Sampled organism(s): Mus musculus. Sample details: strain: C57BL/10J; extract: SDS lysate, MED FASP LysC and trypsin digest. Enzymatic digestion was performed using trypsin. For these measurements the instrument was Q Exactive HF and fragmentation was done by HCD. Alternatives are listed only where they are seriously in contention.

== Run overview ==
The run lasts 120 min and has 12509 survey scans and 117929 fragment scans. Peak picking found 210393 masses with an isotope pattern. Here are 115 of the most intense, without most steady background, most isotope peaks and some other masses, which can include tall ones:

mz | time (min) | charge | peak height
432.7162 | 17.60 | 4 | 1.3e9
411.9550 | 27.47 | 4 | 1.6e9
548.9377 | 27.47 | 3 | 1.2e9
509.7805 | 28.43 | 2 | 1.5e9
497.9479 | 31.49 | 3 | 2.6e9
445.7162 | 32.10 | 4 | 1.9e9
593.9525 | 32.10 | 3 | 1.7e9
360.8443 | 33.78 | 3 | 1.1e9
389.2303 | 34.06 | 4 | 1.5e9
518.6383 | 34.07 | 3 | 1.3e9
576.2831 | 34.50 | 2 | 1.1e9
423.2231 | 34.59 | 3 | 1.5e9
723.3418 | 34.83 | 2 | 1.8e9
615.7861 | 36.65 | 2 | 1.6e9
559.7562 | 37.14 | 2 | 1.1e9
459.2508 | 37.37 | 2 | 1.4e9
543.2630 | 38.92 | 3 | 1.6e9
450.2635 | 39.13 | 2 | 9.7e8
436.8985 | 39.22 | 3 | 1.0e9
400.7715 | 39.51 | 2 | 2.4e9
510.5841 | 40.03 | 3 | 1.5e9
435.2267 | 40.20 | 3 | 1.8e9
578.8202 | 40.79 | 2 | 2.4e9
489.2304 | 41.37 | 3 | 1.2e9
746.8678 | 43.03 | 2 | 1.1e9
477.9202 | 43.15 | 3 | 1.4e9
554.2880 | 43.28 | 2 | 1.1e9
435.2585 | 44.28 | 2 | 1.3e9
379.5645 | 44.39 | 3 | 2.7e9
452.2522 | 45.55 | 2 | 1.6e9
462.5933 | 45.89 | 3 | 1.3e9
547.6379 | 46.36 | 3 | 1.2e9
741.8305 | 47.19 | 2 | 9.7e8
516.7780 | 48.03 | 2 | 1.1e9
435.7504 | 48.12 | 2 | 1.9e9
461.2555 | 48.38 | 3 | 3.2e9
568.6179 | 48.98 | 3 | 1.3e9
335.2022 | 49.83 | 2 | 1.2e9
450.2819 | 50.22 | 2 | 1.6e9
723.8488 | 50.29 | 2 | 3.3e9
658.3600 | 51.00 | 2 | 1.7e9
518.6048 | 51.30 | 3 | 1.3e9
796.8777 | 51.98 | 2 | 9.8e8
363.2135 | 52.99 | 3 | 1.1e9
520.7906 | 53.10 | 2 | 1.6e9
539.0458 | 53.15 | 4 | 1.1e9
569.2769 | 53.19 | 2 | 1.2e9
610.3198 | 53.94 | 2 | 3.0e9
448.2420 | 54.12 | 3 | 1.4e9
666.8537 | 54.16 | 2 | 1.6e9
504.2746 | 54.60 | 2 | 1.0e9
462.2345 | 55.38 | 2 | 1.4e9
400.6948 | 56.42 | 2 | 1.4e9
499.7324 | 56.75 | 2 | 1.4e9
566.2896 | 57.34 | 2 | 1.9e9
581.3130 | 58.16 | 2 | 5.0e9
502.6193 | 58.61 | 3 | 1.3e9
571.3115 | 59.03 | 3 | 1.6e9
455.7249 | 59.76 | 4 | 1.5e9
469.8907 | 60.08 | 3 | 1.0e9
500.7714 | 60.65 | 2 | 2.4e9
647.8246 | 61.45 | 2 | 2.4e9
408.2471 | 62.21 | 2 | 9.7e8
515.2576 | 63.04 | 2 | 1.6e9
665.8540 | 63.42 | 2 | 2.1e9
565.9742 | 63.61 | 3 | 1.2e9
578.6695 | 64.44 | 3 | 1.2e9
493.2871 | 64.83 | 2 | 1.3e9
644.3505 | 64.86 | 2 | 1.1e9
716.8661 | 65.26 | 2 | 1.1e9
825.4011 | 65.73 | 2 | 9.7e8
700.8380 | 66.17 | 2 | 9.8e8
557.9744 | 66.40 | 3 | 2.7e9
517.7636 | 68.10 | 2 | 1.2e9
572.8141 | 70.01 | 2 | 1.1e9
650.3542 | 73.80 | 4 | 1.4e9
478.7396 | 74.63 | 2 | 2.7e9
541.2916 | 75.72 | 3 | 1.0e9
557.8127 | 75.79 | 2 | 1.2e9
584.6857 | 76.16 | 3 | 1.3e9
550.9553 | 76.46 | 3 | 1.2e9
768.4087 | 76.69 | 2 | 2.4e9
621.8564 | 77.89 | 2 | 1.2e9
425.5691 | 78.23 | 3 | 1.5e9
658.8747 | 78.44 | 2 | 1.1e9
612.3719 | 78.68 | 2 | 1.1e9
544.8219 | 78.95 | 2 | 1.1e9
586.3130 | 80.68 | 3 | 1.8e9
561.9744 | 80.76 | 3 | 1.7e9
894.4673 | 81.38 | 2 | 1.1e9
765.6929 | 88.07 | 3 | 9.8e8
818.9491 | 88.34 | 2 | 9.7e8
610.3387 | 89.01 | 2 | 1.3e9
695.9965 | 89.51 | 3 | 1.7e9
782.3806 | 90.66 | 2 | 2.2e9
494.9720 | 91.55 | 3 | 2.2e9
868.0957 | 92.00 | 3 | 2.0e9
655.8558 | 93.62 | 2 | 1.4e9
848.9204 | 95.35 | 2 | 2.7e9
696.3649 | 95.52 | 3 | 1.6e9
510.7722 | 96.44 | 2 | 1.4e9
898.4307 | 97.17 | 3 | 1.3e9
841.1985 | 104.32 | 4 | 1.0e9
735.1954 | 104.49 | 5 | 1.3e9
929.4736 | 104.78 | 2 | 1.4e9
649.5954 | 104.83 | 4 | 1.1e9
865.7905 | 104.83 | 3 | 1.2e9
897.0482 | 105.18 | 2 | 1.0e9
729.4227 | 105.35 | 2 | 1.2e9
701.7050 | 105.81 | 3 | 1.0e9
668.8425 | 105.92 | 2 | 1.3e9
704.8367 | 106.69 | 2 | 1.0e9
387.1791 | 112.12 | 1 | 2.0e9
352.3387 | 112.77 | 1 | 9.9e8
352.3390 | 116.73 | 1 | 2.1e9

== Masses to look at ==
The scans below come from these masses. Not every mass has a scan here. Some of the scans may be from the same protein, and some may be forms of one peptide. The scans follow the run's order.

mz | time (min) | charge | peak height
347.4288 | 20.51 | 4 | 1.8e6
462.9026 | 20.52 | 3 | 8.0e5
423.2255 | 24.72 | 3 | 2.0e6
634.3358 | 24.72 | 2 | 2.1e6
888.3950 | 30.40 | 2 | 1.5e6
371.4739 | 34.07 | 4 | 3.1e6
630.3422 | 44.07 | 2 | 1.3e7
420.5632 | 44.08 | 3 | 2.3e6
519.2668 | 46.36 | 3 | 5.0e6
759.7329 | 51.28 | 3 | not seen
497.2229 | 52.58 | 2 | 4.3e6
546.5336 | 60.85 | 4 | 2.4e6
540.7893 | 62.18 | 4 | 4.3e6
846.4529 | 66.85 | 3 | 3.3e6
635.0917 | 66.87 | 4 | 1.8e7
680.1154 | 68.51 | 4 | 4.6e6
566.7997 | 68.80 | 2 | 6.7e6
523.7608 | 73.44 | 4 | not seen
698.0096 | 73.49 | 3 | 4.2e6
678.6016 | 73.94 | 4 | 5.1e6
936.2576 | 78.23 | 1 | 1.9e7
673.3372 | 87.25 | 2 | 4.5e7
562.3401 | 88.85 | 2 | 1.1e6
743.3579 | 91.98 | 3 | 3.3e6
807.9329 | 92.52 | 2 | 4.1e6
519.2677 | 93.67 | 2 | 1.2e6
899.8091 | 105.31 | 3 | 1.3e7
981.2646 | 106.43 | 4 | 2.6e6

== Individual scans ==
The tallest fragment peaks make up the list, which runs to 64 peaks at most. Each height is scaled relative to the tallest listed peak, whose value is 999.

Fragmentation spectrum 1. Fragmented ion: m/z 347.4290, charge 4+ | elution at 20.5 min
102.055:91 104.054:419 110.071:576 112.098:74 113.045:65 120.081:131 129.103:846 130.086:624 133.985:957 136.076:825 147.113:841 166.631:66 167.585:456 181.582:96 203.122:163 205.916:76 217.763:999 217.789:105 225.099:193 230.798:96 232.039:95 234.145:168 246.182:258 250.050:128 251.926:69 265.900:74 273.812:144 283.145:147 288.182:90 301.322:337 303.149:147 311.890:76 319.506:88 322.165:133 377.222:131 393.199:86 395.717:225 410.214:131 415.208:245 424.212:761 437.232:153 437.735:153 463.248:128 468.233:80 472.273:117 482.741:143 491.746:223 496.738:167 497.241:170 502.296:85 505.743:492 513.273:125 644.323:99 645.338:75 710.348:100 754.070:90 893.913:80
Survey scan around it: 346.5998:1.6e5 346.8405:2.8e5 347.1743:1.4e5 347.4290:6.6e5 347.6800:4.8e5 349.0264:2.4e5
Putative peptide: HSHSRIEYMVK
Probability: 0.99
Source protein: AP-1 complex subunit mu-1 (Ap1m1, P35585)
Peak identities:
129.103,y1-H2O
147.113,y1
136.076,Imm-Y
424.212,b7++
130.086,y1-NH3
110.071,Imm-H
505.743,b8++
104.054,Imm-M
246.182,y2
415.208,b7-H2O++
225.099,b2
497.241,b8-H2O++ iso1
496.738,b8-H2O++
283.145,b7+++
303.149,b5++
377.222,y3
513.273,y8++
181.582,b3++
102.055,Imm-E
468.233,SHSR internal

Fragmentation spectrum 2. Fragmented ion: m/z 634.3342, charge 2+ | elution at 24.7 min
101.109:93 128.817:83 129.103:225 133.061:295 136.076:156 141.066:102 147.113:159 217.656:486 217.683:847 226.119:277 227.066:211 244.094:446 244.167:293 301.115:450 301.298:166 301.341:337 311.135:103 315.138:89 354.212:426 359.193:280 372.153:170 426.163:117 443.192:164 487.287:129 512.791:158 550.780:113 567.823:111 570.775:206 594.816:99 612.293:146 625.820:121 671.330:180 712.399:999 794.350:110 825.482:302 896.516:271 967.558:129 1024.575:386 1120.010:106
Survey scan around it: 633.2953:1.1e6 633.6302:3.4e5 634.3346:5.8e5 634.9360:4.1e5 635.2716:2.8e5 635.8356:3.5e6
Putative peptide: DQGAALPQKPDK
Probability: 0.99
Source protein: non-specific serine/threonine protein kinase (Araf, E9Q0P8)
Peak identities:
712.399,y6
301.115,b3
244.094,b2
354.212,PQK internal
1024.575,y10
825.482,y7
359.193,y3
226.119,PQ internal
896.516,y8
129.103,y1-H2O
227.066,b2-NH3
372.153,b4
443.192,b5
147.113,y1
512.791,y10++
967.558,y9
487.287,y4
625.820,parent-NH3++
426.163,b5-NH3
567.823,y11-H2O++
101.109,Imm-K

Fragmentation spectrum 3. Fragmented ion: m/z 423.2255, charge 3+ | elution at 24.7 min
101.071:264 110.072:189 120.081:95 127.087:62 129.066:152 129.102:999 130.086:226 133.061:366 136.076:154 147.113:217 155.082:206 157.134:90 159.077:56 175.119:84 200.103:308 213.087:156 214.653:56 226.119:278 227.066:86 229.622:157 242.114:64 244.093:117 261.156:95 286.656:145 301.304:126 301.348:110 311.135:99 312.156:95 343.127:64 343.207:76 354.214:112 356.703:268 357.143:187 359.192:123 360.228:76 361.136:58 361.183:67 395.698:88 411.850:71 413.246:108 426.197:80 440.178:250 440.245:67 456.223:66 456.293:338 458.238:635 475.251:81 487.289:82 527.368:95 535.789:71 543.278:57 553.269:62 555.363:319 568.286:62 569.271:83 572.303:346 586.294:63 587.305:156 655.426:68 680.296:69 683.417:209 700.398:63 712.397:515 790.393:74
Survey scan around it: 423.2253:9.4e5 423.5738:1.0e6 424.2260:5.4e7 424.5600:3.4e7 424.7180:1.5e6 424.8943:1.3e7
The same neutral mass as scan 2, in a different charge state and at about the same time. Shared peaks include scan 2's b2, y1, y3, y4 and y6.
Putative peptide: DQGAALPQKPDK
Probability: 0.99
Source protein: non-specific serine/threonine protein kinase (Araf, E9Q0P8)
Peak identities:
129.102,y1-H2O
712.397,y6
356.703,y6++
101.071,Imm-Q
130.086,y1-NH3
147.113,y1
359.192,y3
244.093,b2
413.246,y7++
227.066,b2-NH3
487.289,y4
440.245,y8-NH3++

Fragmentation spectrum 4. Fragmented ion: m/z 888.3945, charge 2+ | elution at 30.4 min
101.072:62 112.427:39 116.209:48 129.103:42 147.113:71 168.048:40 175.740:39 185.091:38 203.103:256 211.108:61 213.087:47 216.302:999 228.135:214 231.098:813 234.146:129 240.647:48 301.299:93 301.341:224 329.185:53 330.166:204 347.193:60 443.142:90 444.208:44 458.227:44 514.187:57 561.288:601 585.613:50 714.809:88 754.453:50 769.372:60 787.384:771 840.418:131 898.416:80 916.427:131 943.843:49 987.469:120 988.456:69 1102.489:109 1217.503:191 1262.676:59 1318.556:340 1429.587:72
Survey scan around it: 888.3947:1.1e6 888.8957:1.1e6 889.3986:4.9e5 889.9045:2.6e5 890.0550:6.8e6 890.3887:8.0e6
Putative peptide: TEVQTDDAEPEPTESK
Probability: 0.99
Source protein: Histone lysine acetyltransferase CREBBP (Crebbp, P45481)
Peak identities:
231.098,b2
787.384,y7
561.288,y5
1318.556,y12
203.103,a2
228.135,VQ internal
330.166,b3
916.427,y8
234.146,y2
987.469,y9
1102.489,y10
714.809,y13-H2O++
898.416,y8-H2O
1429.587,y13-NH3
147.113,y1
101.072,Imm-Q
769.372,y7-H2O
329.185,VQT internal
213.087,b2-H2O
458.227,b4
444.208,VQTD internal
129.103,y1-H2O

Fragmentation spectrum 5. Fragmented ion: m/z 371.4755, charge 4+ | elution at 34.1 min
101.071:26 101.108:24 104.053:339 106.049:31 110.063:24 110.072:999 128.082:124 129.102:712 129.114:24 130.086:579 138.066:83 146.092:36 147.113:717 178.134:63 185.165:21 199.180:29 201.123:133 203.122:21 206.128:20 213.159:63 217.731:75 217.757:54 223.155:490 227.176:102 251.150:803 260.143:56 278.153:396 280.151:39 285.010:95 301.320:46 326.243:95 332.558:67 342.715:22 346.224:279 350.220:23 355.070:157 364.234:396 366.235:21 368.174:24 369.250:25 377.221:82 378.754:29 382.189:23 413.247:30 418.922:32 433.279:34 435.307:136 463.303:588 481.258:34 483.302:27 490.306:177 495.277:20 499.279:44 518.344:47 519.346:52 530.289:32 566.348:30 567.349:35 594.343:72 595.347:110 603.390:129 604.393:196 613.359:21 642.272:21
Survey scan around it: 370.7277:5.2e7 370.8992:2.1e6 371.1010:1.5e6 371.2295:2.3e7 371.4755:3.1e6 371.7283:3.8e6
Putative peptide: no confident match

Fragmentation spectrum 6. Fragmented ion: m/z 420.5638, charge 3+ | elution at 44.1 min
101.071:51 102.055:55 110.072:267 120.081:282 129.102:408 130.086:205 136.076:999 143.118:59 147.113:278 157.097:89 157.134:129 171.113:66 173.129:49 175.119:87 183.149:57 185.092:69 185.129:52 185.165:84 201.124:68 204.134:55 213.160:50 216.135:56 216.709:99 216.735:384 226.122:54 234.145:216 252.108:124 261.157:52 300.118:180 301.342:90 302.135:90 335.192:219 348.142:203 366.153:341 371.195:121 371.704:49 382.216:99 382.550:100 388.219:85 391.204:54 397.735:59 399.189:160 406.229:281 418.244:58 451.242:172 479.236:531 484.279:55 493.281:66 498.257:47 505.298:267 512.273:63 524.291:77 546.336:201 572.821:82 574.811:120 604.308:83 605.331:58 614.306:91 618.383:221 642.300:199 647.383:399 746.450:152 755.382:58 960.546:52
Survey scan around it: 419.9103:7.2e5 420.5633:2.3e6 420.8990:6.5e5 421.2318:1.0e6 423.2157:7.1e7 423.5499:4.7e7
Putative peptide: HNNLYLVATSK
Probability: 0.99
Source protein: AP-1 complex subunit mu-1 (Ap1m1, P35585)
Peak identities:
136.076,Imm-Y
479.236,b4
129.102,y1-H2O
366.153,b3
406.229,y4
147.113,y1
110.072,Imm-H
505.298,y5
618.383,y6
335.192,y3
234.145,y2
130.086,y1-NH3
348.142,b3-H2O
642.300,b5
451.242,a4
252.108,b2
382.216,y7-H2O++
614.306,a5
388.219,y4-H2O
185.165,LV-CO internal
171.113,VA internal
143.118,VA-CO internal
755.382,b6
216.135,y2-H2O
213.160,LV internal
Looks chimeric with: LPSDVVTSVRGK/3 at m/z 419.91, with y2 204.134, b5 512.273, y5 546.336, y6 647.383, y7 746.450, y9 960.546

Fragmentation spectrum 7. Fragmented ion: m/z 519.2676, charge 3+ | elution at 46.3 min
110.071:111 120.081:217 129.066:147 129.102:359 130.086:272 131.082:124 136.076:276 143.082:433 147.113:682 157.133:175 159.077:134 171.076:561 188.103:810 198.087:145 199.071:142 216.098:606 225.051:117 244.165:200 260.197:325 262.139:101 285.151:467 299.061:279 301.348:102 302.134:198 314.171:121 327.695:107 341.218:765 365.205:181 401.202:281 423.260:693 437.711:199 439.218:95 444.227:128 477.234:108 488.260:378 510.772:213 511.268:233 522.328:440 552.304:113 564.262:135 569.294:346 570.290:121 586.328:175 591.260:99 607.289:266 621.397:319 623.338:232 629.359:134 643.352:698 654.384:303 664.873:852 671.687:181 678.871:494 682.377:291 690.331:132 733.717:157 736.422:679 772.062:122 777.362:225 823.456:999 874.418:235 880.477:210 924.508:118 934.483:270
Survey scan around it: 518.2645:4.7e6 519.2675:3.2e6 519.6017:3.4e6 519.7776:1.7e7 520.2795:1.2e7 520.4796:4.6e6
Putative peptide: RAHFGLPSVEAEDK
Probability: 0.99
Source protein: AP-1 complex subunit mu-1 (Ap1m1, P35585)
Peak identities:
147.113,y1
285.151,b5++
129.102,y1-H2O
569.294,b5
654.384,a6
682.377,b6
130.086,y1-NH3
874.418,y8
777.362,y7
120.081,Imm-F
437.711,y8++
365.205,b3
690.331,y6
110.071,Imm-H
262.139,y2
591.260,y5

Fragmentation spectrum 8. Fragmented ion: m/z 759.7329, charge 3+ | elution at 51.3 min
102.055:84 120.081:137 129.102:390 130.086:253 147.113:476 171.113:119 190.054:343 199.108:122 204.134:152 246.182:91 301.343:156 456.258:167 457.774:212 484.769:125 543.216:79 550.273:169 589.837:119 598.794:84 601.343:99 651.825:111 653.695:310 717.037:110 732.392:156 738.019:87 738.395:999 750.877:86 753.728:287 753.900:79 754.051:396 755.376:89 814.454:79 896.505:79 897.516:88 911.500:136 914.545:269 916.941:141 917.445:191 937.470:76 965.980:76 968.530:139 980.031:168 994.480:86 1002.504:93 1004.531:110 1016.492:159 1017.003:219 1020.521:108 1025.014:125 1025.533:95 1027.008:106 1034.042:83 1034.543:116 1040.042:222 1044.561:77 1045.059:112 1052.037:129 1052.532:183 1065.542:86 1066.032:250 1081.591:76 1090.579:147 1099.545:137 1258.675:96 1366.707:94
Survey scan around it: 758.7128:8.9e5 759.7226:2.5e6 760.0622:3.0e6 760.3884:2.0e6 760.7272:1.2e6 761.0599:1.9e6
Putative peptide: (+42.01)-M(+15.99)EPPRGPPVSGAEPSRAVGTVK
Probability: 0.90
Source protein: non-specific serine/threonine protein kinase (Araf, E9Q0P8)
Peak identities:
738.395,parent-CH4SO+++
147.113,y1
754.051,parent-NH3+++
129.102,y1-H2O
190.054,b1
653.695,y20+++
753.728,parent-H2O+++
914.545,y9
130.086,y1-NH3
1066.032,b21++
1017.003,b20++ iso1
457.774,y9++
980.031,y20++
1016.492,b20++
1099.545,b11-CH4SO
1045.059,y21++ iso1
1258.675,y13
246.182,y2
897.516,y9-NH3
102.055,Imm-E
1044.561,y21++
937.470,b18++
965.980,b19++

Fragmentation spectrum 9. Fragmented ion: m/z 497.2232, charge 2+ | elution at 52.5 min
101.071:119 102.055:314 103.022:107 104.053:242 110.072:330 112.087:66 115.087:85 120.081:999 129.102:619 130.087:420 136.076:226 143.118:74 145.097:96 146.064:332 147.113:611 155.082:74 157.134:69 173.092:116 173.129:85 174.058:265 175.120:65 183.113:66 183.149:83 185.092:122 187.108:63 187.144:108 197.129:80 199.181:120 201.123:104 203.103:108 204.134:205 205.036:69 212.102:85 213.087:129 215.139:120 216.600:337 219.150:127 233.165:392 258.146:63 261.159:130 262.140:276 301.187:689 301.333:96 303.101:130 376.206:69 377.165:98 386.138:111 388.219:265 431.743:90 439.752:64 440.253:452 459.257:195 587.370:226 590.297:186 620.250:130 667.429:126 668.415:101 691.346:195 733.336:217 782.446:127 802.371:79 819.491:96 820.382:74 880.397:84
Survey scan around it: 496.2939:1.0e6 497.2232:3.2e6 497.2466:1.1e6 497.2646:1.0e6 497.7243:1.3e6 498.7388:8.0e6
Putative peptide: (+42.01)-METMASPGK
Probability: 0.99
Source protein: Importin subunit alpha-7 (Kpna6, O35345)
Peak identities:
301.187,y3
129.102,y1-H2O
147.113,y1
130.087,y1-NH3
146.064,a1
102.055,Imm-E
174.058,b1
388.219,y4
104.053,Imm-M
204.134,y2
691.346,y7
459.257,y5
590.297,y6
303.101,b2
386.138,b3-H2O
802.371,y8-H2O
820.382,y8
187.108,y2-NH3

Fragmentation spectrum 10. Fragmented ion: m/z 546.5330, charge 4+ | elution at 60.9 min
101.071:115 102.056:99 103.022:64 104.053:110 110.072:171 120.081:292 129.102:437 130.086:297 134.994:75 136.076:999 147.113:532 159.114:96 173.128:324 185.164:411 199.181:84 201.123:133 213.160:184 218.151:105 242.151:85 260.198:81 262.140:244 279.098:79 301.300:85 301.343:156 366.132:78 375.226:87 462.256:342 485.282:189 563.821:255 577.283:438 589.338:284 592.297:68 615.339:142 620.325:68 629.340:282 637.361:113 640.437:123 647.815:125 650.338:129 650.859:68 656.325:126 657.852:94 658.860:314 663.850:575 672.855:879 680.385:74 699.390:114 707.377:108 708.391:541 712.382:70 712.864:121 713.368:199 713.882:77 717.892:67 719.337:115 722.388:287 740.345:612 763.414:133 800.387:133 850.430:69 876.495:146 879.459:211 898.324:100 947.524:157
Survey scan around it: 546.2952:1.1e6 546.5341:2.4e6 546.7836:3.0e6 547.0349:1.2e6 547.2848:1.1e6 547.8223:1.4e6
Putative peptide: QRTVVTVREGMSVYDSLDK
Probability: 0.99
Source protein: non-specific serine/threonine protein kinase (Araf, E9Q0P8)
Peak identities:
136.076,Imm-Y
672.855,b12++
740.345,y6
663.850,b12-H2O++
147.113,y1
577.283,y5
129.102,y1-H2O
462.256,y4
173.128,TV-CO internal
130.086,y1-NH3
722.388,b13++
629.340,b11++
563.821,b10++
262.140,y2
485.282,b4
201.123,TV internal
800.387,y14++
101.071,a1
104.053,Imm-M
102.056,Imm-E
375.226,y3
279.098,YD internal
366.132,YDS internal
713.882,b13-NH3++

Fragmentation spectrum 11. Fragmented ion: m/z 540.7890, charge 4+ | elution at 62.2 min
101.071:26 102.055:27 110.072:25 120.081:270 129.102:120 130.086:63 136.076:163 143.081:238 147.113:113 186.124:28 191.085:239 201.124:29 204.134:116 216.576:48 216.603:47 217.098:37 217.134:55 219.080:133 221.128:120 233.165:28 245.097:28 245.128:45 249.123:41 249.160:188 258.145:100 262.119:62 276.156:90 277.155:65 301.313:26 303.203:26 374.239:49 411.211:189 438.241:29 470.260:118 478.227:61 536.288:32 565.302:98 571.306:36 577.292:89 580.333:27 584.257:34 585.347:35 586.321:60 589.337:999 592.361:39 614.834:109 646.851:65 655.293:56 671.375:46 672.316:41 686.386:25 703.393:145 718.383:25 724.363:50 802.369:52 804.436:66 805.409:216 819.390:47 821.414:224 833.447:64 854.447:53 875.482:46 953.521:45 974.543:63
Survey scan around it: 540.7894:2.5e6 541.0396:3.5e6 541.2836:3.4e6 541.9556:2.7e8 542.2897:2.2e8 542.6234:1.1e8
Putative peptide: QMRQGAFLVNAARGGLVDEK
Probability: 0.90
Source protein: C-terminal-binding protein 2 (Ctbp2, P56546)
Peak identities:
120.081,Imm-F
129.102,y1-H2O
147.113,y1
614.834,y12++
258.145,y2-H2O
565.302,y11++
276.156,y2
130.086,y1-NH3
655.293,b6-NH3
802.369,b7-NH3
819.390,b7
671.375,y13++
672.316,b6
584.257,b5-NH3
536.288,parent-H2O++++
102.055,Imm-E
101.071,a1

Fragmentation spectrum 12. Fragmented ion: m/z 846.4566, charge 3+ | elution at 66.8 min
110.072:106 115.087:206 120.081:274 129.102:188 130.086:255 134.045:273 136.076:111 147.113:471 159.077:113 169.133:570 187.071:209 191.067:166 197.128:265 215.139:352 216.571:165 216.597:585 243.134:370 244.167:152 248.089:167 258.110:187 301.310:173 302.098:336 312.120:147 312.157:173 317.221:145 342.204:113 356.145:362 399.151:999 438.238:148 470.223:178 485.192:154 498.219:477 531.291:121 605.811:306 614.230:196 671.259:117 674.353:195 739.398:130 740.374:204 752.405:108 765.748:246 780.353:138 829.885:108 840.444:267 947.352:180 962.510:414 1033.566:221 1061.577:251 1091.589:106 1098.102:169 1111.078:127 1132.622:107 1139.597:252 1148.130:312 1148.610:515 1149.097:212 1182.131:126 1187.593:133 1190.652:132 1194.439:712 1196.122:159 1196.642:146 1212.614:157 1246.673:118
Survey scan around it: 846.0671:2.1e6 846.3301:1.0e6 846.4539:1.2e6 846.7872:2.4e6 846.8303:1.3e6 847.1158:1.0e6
Putative peptide: LETGAPRPPATVTNAVSWRSEGIK
Probability: 0.99
Source protein: AP-1 complex subunit mu-1 (Ap1m1, P35585)
Peak identities:
147.113,y1
962.510,y8
243.134,b2
215.139,a2
1148.130,y22++
840.444,parent-H2O+++
130.086,y1-NH3
1139.597,b22++
1061.577,y9
765.748,y22+++
1033.566,y19++
674.353,y12++
129.102,y1-H2O
1196.122,b23++
1212.614,y23++
438.238,y7++
317.221,y3
1187.593,b23-NH3++
1190.652,b12
1111.078,b21++
531.291,y9++
1246.673,y11
1132.622,y10
1091.589,b11

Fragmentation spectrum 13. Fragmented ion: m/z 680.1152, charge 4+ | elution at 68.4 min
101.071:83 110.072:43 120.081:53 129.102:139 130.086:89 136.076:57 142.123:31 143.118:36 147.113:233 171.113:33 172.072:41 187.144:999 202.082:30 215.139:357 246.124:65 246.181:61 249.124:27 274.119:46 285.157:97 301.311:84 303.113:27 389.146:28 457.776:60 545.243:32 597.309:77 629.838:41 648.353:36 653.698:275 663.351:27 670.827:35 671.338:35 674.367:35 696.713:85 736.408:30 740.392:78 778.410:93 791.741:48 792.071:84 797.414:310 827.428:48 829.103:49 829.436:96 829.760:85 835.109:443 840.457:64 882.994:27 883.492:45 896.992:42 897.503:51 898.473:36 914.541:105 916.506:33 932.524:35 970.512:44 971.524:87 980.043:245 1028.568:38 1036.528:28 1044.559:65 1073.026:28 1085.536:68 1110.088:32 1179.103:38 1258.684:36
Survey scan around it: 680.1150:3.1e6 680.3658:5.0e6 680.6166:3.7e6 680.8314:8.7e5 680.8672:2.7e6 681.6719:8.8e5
Against scan 8, the neutral mass is about 440.25 Da heavier. Shared peaks include that scan's y1, y2, y9, y9++, y13, y20++, y20+++ and y21++.
Putative peptide: TILGNMEPPRGPPVSGAEPSRAVGTVK
Probability: 0.90
Source protein: non-specific serine/threonine protein kinase (Araf, E9Q0P8)
Peak identities:
187.144,a2
835.109,y25+++
215.139,b2
797.414,y24+++
653.698,y20+++
980.043,y20++
147.113,y1
129.102,y1-H2O
914.541,y9
285.157,LGN internal
778.410,y23+++
130.086,y1-NH3
971.524,y20-NH3++
696.713,y21+++
740.392,y22+++
1044.559,y21++
246.181,y2
457.776,y9++
883.492,y18++ iso1
172.072,GN internal
629.838,y13++
143.118,LG-CO internal
1258.684,y13
171.113,LG internal
1110.088,y22++
882.994,y18++
303.113,GNM internal
Looks chimeric with: SWDSFFQRASK/2 at m/z 679.83, with b2 274.119, b3 389.146, y6 736.408, y8 970.512, y9 1085.536

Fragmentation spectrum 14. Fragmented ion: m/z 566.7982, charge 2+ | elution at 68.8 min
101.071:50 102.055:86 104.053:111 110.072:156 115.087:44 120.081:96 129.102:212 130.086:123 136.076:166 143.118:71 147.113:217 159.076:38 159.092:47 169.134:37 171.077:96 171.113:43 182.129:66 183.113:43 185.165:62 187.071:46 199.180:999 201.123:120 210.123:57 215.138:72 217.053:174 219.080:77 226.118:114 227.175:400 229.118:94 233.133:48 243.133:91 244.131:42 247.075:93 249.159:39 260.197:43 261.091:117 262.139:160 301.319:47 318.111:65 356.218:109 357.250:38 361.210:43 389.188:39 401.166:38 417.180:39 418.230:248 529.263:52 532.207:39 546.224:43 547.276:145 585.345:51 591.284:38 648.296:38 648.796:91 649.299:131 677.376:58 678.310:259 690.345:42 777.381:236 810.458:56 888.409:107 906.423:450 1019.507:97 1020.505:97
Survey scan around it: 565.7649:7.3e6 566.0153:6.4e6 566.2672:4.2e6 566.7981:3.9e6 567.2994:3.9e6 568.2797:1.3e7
Putative peptide: LLEVMEGVDK
Probability: 0.99
Source protein: E3 ubiquitin-protein ligase HECTD3 (Hectd3, Q3U487)
Peak identities:
199.180,a2
906.423,y8
227.175,b2
678.310,y6
418.230,y4
777.381,y7
147.113,y1
129.102,y1-H2O
262.139,y2
547.276,y5
130.086,y1-NH3
201.123,EV-CO internal
261.091,ME internal
104.053,Imm-M
356.218,b3
888.409,y8-H2O
1020.505,y9 iso1
1019.507,y9
229.118,EV internal
243.133,LE internal
102.055,Imm-E
215.138,LE-CO internal
318.111,MEG internal
529.263,y5-H2O
187.071,EG internal
361.210,y3
244.131,y2-H2O
417.180,VMEG internal
159.076,EG-CO internal
401.166,EGVD internal

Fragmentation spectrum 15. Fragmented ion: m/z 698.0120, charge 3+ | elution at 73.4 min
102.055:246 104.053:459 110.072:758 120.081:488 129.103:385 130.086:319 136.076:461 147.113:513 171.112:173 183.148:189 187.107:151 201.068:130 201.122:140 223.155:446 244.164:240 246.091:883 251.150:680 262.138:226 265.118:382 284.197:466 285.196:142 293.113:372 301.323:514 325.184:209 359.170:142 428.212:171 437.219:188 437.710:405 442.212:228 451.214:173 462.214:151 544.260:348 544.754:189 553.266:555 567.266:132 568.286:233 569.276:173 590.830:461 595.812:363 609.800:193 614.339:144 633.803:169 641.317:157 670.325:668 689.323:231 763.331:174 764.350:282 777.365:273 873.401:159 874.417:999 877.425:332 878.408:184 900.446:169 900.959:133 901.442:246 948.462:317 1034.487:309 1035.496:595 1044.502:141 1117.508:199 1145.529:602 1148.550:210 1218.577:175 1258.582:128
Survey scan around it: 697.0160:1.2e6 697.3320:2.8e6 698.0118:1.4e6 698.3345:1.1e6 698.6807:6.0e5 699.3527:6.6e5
Against scan 7, this peptide measures about 536.23 Da heavier. Shared peaks include scan 7's y1, y2, y7, y8 and y8++. Moved by the same mass, divided by the ion's charge: that scan's b3 to 901.442 (b7 here), b5++ to 553.266 (b9++ here).
Putative peptide: EYLMRAHFGLPSVEAEDK
Probability: 0.99
Source protein: AP-1 complex subunit mu-1 (Ap1m1, P35585)
Peak identities:
874.417,y8
110.072,Imm-H
553.266,b9++
147.113,y1
120.081,Imm-F
136.076,Imm-Y
104.053,Imm-M
437.710,y8++
129.103,y1-H2O
265.118,a2
293.113,b2
544.260,b9-H2O++
130.086,y1-NH3
777.365,y7
102.055,a1
901.442,b7
442.212,b7-H2O++
262.138,y2
609.800,b10++
544.754,b9-NH3++
171.112,GL internal
451.214,b7++
900.446,y16++
462.214,y4
187.107,SV internal
1044.502,y10

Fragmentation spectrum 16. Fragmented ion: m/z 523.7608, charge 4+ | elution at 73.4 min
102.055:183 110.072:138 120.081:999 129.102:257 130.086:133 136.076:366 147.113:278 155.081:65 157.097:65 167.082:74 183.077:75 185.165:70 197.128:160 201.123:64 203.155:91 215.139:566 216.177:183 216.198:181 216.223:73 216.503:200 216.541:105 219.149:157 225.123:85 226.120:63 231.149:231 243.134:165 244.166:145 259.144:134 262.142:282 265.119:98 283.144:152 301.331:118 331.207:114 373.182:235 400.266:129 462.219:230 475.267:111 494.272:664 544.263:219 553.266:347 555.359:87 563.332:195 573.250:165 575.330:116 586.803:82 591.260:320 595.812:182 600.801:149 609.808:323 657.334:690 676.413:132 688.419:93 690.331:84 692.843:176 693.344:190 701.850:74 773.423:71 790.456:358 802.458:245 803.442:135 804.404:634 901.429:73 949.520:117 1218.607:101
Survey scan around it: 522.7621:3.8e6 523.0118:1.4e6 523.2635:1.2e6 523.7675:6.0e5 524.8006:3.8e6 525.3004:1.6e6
Same neutral mass as scan 15, in a different charge state and at about the same time. Shared peaks include that scan's b7, b9++, b10++, y1, y2 and y4.
Putative peptide: EYLMRAHFGLPSVEAEDK
Probability: 0.90
Lower-ranked matches: ELYMRAHFGLPSVEAEDK, probability 0.05
Source protein: AP-1 complex subunit mu-1 (Ap1m1, P35585)
Peak identities (first sequence):
120.081,Imm-F
136.076,Imm-Y
553.266,b9++
609.808,b10++
591.260,y5
262.142,y2
147.113,y1
129.102,y1-H2O
462.219,y4
693.344,b5
102.055,a1
692.843,b12-H2O++
573.250,y5-H2O
600.801,b10-H2O++
110.072,Imm-H
130.086,y1-NH3
1218.607,b10
265.119,a2
690.331,y6
701.850,b12++
901.429,b7

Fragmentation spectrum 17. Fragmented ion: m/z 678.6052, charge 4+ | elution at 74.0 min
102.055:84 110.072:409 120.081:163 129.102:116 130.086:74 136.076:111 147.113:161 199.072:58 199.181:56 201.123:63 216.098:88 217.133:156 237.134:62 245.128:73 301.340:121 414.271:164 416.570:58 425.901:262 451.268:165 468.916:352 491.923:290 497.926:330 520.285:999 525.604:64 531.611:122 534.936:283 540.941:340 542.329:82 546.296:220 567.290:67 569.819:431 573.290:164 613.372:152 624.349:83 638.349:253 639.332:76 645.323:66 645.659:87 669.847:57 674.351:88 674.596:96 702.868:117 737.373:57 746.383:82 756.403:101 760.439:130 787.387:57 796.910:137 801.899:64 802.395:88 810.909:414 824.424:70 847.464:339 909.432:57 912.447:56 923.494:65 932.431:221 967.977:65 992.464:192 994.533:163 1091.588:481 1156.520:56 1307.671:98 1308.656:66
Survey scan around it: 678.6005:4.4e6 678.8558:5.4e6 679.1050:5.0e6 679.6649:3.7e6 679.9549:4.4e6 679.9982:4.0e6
Putative peptide: EGRIRGAALDVHESEPFSFAQGPLK
Probability: 0.99
Source protein: C-terminal-binding protein 2 (Ctbp2, P56546)
Peak identities:
520.285,b10++
1091.588,y10
569.819,b11++
810.909,b15++
110.072,Imm-H
468.916,b13+++
540.941,b15+++
847.464,y8
497.926,b14+++
425.901,b12+++
638.349,b12++
546.296,y10++
414.271,y4
573.290,b16+++
994.533,y9
120.081,Imm-F
147.113,y1
217.133,PF-CO internal
613.372,y6
760.439,y7
702.868,b13++
129.102,y1-H2O
1307.671,y12
674.596,parent-NH3++++ iso1
674.351,parent-NH3++++
802.395,b15-NH3++
102.055,a1
746.383,b14++
542.329,y5
130.086,y1-NH3
245.128,PF internal
645.323,y12-H2O++
967.977,b18-NH3++
801.899,b15-H2O++
237.134,VH internal
787.387,y14++
737.373,b14-H2O++

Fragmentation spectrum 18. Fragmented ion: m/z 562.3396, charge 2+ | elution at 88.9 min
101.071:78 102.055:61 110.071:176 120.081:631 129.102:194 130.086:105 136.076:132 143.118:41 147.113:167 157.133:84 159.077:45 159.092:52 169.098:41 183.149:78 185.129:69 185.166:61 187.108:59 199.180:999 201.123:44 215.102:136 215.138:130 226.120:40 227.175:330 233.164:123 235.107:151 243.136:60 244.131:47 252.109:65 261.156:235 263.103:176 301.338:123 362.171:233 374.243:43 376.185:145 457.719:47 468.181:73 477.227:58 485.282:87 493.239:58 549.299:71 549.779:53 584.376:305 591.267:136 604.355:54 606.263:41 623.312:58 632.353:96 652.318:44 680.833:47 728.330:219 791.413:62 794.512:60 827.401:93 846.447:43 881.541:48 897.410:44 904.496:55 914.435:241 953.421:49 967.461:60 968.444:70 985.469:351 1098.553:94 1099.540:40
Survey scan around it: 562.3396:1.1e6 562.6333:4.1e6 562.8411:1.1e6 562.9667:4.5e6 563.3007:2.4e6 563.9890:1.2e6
Putative peptide: ELSPLPLNLK
Probability: 0.90
Source protein: Cytoplasmic dynein 2 heavy chain 1 (Dync2h1, Q45VK7)
Peak identities:
584.376,y5
129.102,y1-H2O
147.113,y1
215.138,a2
130.086,y1-NH3
102.055,a1
794.512,y7
243.136,b2
881.541,y8
374.243,y3
Looks chimeric with: LIVDFLASVHNTDNK/3 at m/z 562.63, with b2 227.175, y2 261.156, y3 376.185, y4 477.227, y6 728.330, y7 827.401, y8 914.435, y9 985.469, y10 1098.553

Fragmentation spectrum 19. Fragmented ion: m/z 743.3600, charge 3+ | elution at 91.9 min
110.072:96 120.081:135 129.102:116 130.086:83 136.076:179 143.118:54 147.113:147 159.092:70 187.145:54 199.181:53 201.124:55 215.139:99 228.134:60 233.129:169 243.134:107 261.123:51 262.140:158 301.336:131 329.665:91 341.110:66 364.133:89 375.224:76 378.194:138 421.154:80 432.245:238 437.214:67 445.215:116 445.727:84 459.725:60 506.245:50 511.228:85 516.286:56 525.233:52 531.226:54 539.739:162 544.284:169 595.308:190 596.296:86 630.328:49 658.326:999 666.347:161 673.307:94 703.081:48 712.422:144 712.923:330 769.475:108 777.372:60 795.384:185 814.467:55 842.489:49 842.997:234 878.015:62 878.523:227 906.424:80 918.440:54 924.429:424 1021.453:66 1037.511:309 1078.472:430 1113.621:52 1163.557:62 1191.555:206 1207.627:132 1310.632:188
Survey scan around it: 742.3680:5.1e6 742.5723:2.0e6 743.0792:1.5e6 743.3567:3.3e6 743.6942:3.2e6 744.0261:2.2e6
Putative peptide: RSGSGVNPYCGLIEEAYGLDK
Probability: 0.99
Source protein: Importin subunit alpha-7 (Kpna6, O35345)
Peak identities:
658.326,b7
1078.472,b11
924.429,y8
1037.511,y9
432.245,y4
1191.555,b12
595.308,y5
1310.632,y12
795.384,y7
136.076,Imm-Y
544.284,b6
233.129,PY-CO internal
539.739,b11++
666.347,y6
262.140,y2
147.113,y1
378.194,b8++
1207.627,y11
445.215,b5
129.102,y1-H2O
243.134,IE internal
215.139,IE-CO internal
329.665,b7++
364.133,PYC internal
511.228,b10++
130.086,y1-NH3
906.424,y8-H2O
421.154,PYCG internal
375.224,y3
1021.453,b10
1163.557,a12
777.372,y7-H2O
459.725,b9++
516.286,a6
531.226,b11-NH3++
918.440,b9
261.123,PY internal
630.328,a7

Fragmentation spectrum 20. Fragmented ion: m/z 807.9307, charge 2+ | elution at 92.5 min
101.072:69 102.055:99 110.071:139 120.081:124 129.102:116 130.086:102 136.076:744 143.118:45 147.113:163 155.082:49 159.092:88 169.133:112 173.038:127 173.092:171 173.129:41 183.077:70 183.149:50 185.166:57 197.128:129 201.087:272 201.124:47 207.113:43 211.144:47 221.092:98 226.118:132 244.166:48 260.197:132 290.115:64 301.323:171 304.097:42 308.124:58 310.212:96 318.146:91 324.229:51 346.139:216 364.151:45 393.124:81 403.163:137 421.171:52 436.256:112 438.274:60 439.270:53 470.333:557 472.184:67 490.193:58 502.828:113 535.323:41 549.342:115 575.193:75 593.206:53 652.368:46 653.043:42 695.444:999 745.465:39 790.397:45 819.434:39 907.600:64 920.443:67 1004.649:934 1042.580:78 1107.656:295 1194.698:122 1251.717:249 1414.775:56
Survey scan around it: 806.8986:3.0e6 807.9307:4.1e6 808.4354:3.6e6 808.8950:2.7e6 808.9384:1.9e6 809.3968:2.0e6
Putative peptide: EAYGSCPVLPQPILK
Probability: 0.99
Source protein: non-specific serine/threonine protein kinase (Araf, E9Q0P8)
Peak identities:
695.444,y6
1004.649,y9
136.076,Imm-Y
470.333,y4
1107.656,y10
201.087,b2
1251.717,y12
346.139,b3-H2O
173.092,a2
147.113,y1
403.163,b4-H2O
260.197,y2
226.118,PQ internal
197.128,PV internal
1194.698,y11
129.102,y1-H2O
549.342,PQPIL internal
502.828,y9++
436.256,LPQP internal
169.133,PV-CO internal
130.086,y1-NH3
102.055,a1
221.092,YG internal
310.212,PVL internal
183.077,b2-H2O
101.072,Imm-Q
907.600,y8
290.115,YGS-H2O internal
438.274,VLPQ internal
308.124,YGS internal
490.193,b5-H2O
1414.775,y13
593.206,b6-H2O
421.171,b4
324.229,PIL internal
183.149,LP-CO internal
211.144,LP internal
364.151,b3
535.323,PVLPQ internal

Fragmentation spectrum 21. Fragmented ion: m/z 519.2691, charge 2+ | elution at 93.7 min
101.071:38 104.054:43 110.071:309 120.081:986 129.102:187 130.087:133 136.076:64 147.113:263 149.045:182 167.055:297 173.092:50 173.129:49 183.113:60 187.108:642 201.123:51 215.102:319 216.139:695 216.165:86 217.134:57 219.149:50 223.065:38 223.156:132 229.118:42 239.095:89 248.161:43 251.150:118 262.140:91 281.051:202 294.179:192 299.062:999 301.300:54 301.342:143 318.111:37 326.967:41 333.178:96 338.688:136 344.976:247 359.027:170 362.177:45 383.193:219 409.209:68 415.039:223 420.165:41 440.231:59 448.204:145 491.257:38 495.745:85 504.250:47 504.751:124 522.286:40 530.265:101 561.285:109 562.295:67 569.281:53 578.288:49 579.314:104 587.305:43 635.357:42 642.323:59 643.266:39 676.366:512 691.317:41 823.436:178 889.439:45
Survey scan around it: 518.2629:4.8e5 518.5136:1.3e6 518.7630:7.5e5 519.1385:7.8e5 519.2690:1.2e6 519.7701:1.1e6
Putative peptide: DVFPGIDFK
Probability: 0.99
Source protein: Cytoplasmic dynein 2 heavy chain 1 (Dync2h1, Q45VK7)
Peak identities:
120.081,Imm-F
187.108,a2
676.366,y6
215.102,b2
147.113,y1
383.193,PGID internal
294.179,y2
129.102,y1-H2O
823.436,y7
338.688,y6++
130.087,y1-NH3
579.314,y5
530.265,PGIDF internal
409.209,y3
562.295,y5-NH3
362.177,b3
522.286,y4

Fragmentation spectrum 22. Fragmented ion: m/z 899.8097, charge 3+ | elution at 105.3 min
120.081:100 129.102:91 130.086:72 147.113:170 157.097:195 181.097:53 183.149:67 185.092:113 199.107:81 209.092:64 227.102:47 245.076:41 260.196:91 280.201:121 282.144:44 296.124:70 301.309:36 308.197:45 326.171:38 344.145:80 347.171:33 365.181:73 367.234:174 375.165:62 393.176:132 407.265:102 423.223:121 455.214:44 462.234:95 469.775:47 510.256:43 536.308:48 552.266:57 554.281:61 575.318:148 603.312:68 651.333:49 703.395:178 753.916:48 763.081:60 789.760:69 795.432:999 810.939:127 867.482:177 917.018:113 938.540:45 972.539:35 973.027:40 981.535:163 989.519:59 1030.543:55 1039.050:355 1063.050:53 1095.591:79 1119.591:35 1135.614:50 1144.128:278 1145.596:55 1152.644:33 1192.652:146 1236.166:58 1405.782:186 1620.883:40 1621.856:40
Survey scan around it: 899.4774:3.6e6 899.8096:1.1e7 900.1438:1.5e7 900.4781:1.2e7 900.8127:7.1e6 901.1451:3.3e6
Putative peptide: EPSPPIDEVINTPGVVDRFVEFLK
Probability: 0.99
Source protein: Importin subunit alpha-7 (Kpna6, O35345)
Peak identities:
795.432,y21+++
1039.050,y18++
1144.128,y20++
157.097,GV internal
1405.782,y12
703.395,y12++
867.482,y15++
147.113,y1
981.535,y17++
1192.652,y21++
393.176,b4-H2O
810.939,y14++
423.223,PPID internal
917.018,y16++
185.092,PS internal
407.265,y3
120.081,Imm-F
129.102,y1-H2O
260.196,y2
199.107,a2
344.145,DEV internal
1095.591,y19++
130.086,y1-NH3
296.124,b3-H2O
603.312,b6-H2O
209.092,b2-H2O
554.281,PIDEV internal
1236.166,y22++
552.266,PPIDE internal
1030.543,y18-NH3++
1135.614,y9-NH3
651.333,PPIDEV internal
753.916,y13++
536.308,y4
227.102,b2
469.775,y7++
308.197,PPI internal
938.540,y7
282.144,PSP internal
455.214,PIDE internal
245.076,DE internal
973.027,y17-NH3++
1620.883,y14
326.171,PID internal
972.539,y17-H2O++
1152.644,y9

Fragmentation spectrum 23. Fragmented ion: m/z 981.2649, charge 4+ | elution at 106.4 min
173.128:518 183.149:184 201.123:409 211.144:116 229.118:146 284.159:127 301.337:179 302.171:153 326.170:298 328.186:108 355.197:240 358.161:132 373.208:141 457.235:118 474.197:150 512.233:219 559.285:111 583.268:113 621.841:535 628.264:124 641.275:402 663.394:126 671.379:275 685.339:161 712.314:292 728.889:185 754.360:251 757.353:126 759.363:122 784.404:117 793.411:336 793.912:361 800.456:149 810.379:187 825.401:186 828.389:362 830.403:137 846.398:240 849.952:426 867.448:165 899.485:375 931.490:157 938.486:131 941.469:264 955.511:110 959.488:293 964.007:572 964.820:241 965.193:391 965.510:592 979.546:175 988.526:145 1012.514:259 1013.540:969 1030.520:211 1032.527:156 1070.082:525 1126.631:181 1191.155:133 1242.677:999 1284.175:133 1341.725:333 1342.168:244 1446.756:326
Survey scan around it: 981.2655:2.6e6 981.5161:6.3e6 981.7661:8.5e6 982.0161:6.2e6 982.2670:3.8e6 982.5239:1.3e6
Putative peptide: TVTAWDTAIAPLDGEELIVEVLEDVPLTMHNFVRK
Probability: 0.99
Source protein: non-specific serine/threonine protein kinase (Araf, E9Q0P8)
Peak identities:
1242.677,y10
1013.540,y17++
964.007,y16++
621.841,y10++
1070.082,y18++
173.128,a2
849.952,y14++
201.123,b2
641.275,PLDGEE internal
899.485,y15++
828.389,b8-H2O
793.912,y13++ iso1
793.411,y13++
1446.756,y25++
326.170,PLD internal
959.488,b9
671.379,y11++
941.469,b9-H2O
1012.514,b10-H2O
846.398,b8
355.197,b4-H2O
512.233,PLDGE internal
1030.520,b10
728.889,y12++
183.149,PL-CO internal
1126.631,y19++
931.490,y7
302.171,b3
474.197,TAWD internal
800.456,y6
229.118,LD internal
988.526,y26+++
373.208,b4
1191.155,y20++
1284.175,y22++
358.161,LED internal
284.159,b3-H2O
663.394,y5
757.353,b7-H2O
784.404,y13-H2O++
211.144,PL internal
559.285,b5
328.186,VEV internal

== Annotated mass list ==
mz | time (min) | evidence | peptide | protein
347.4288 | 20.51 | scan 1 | HSHSRIEYMVK | Ap1m1
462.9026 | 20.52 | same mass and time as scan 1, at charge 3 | HSHSRIEYMVK | Ap1m1
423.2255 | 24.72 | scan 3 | DQGAALPQKPDK | Araf
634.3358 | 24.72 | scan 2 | DQGAALPQKPDK | Araf
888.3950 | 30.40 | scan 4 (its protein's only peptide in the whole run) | TEVQTDDAEPEPTESK | Crebbp (rests on one peptide)
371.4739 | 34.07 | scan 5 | no label | -
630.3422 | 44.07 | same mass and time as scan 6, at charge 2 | HNNLYLVATSK | Ap1m1
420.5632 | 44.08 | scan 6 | HNNLYLVATSK | Ap1m1
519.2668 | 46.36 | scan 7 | RAHFGLPSVEAEDK | Ap1m1
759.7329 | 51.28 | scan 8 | (+42.01)-M(+15.99)EPPRGPPVSGAEPSRAVGTVK | Araf
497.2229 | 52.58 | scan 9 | (+42.01)-METMASPGK | Kpna6
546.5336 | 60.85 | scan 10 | QRTVVTVREGMSVYDSLDK | Araf
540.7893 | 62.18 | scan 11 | QMRQGAFLVNAARGGLVDEK | Ctbp2
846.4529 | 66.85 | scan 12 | LETGAPRPPATVTNAVSWRSEGIK | Ap1m1
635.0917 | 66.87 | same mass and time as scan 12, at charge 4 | LETGAPRPPATVTNAVSWRSEGIK | Ap1m1
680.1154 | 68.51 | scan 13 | TILGNMEPPRGPPVSGAEPSRAVGTVK | Araf
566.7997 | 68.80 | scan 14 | LLEVMEGVDK | Hectd3
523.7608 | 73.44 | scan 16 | EYLMRAHFGLPSVEAEDK | Ap1m1
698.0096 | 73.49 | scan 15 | EYLMRAHFGLPSVEAEDK | Ap1m1
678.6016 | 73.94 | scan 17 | EGRIRGAALDVHESEPFSFAQGPLK | Ctbp2
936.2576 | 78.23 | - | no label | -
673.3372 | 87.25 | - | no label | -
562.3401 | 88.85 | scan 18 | ELSPLPLNLK | Dync2h1
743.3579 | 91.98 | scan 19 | RSGSGVNPYCGLIEEAYGLDK | Kpna6
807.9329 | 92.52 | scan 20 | EAYGSCPVLPQPILK | Araf
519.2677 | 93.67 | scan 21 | DVFPGIDFK | Dync2h1
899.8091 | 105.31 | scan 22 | EPSPPIDEVINTPGVVDRFVEFLK | Kpna6
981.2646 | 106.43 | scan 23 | TVTAWDTAIAPLDGEELIVEVLEDVPLTMHNFVRK | Araf

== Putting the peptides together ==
- Scans 1, 6, 7, 12, 15 and 16: 5 peptides of AP-1 complex subunit mu-1 (Ap1m1, P35585). These scans cover residues 62-72, 142-165, 286-296 and 353-370 of its 423 residues.
- Scans 2, 3, 8, 10, 13, 20 and 23: 6 peptides of non-specific serine/threonine protein kinase (Araf, E9Q0P8). These scans cover residues 6-59, 66-84 and 107-141 of its 419 residues.
- Scans 9, 19 and 22: 3 peptides of Importin subunit alpha-7 (Kpna6, O35345). These scans cover residues 1-9, 111-134 and 458-478 of its 536 residues.
- Scans 11 and 17: 2 peptides of C-terminal-binding protein 2 (Ctbp2, P56546). These scans cover residues 260-279 and 287-311 of its 445 residues.
- Scans 18 and 21: 2 peptides of Cytoplasmic dynein 2 heavy chain 1 (Dync2h1, Q45VK7). These scans cover residues 1924-1932 and 3701-3710 of its 4306 residues.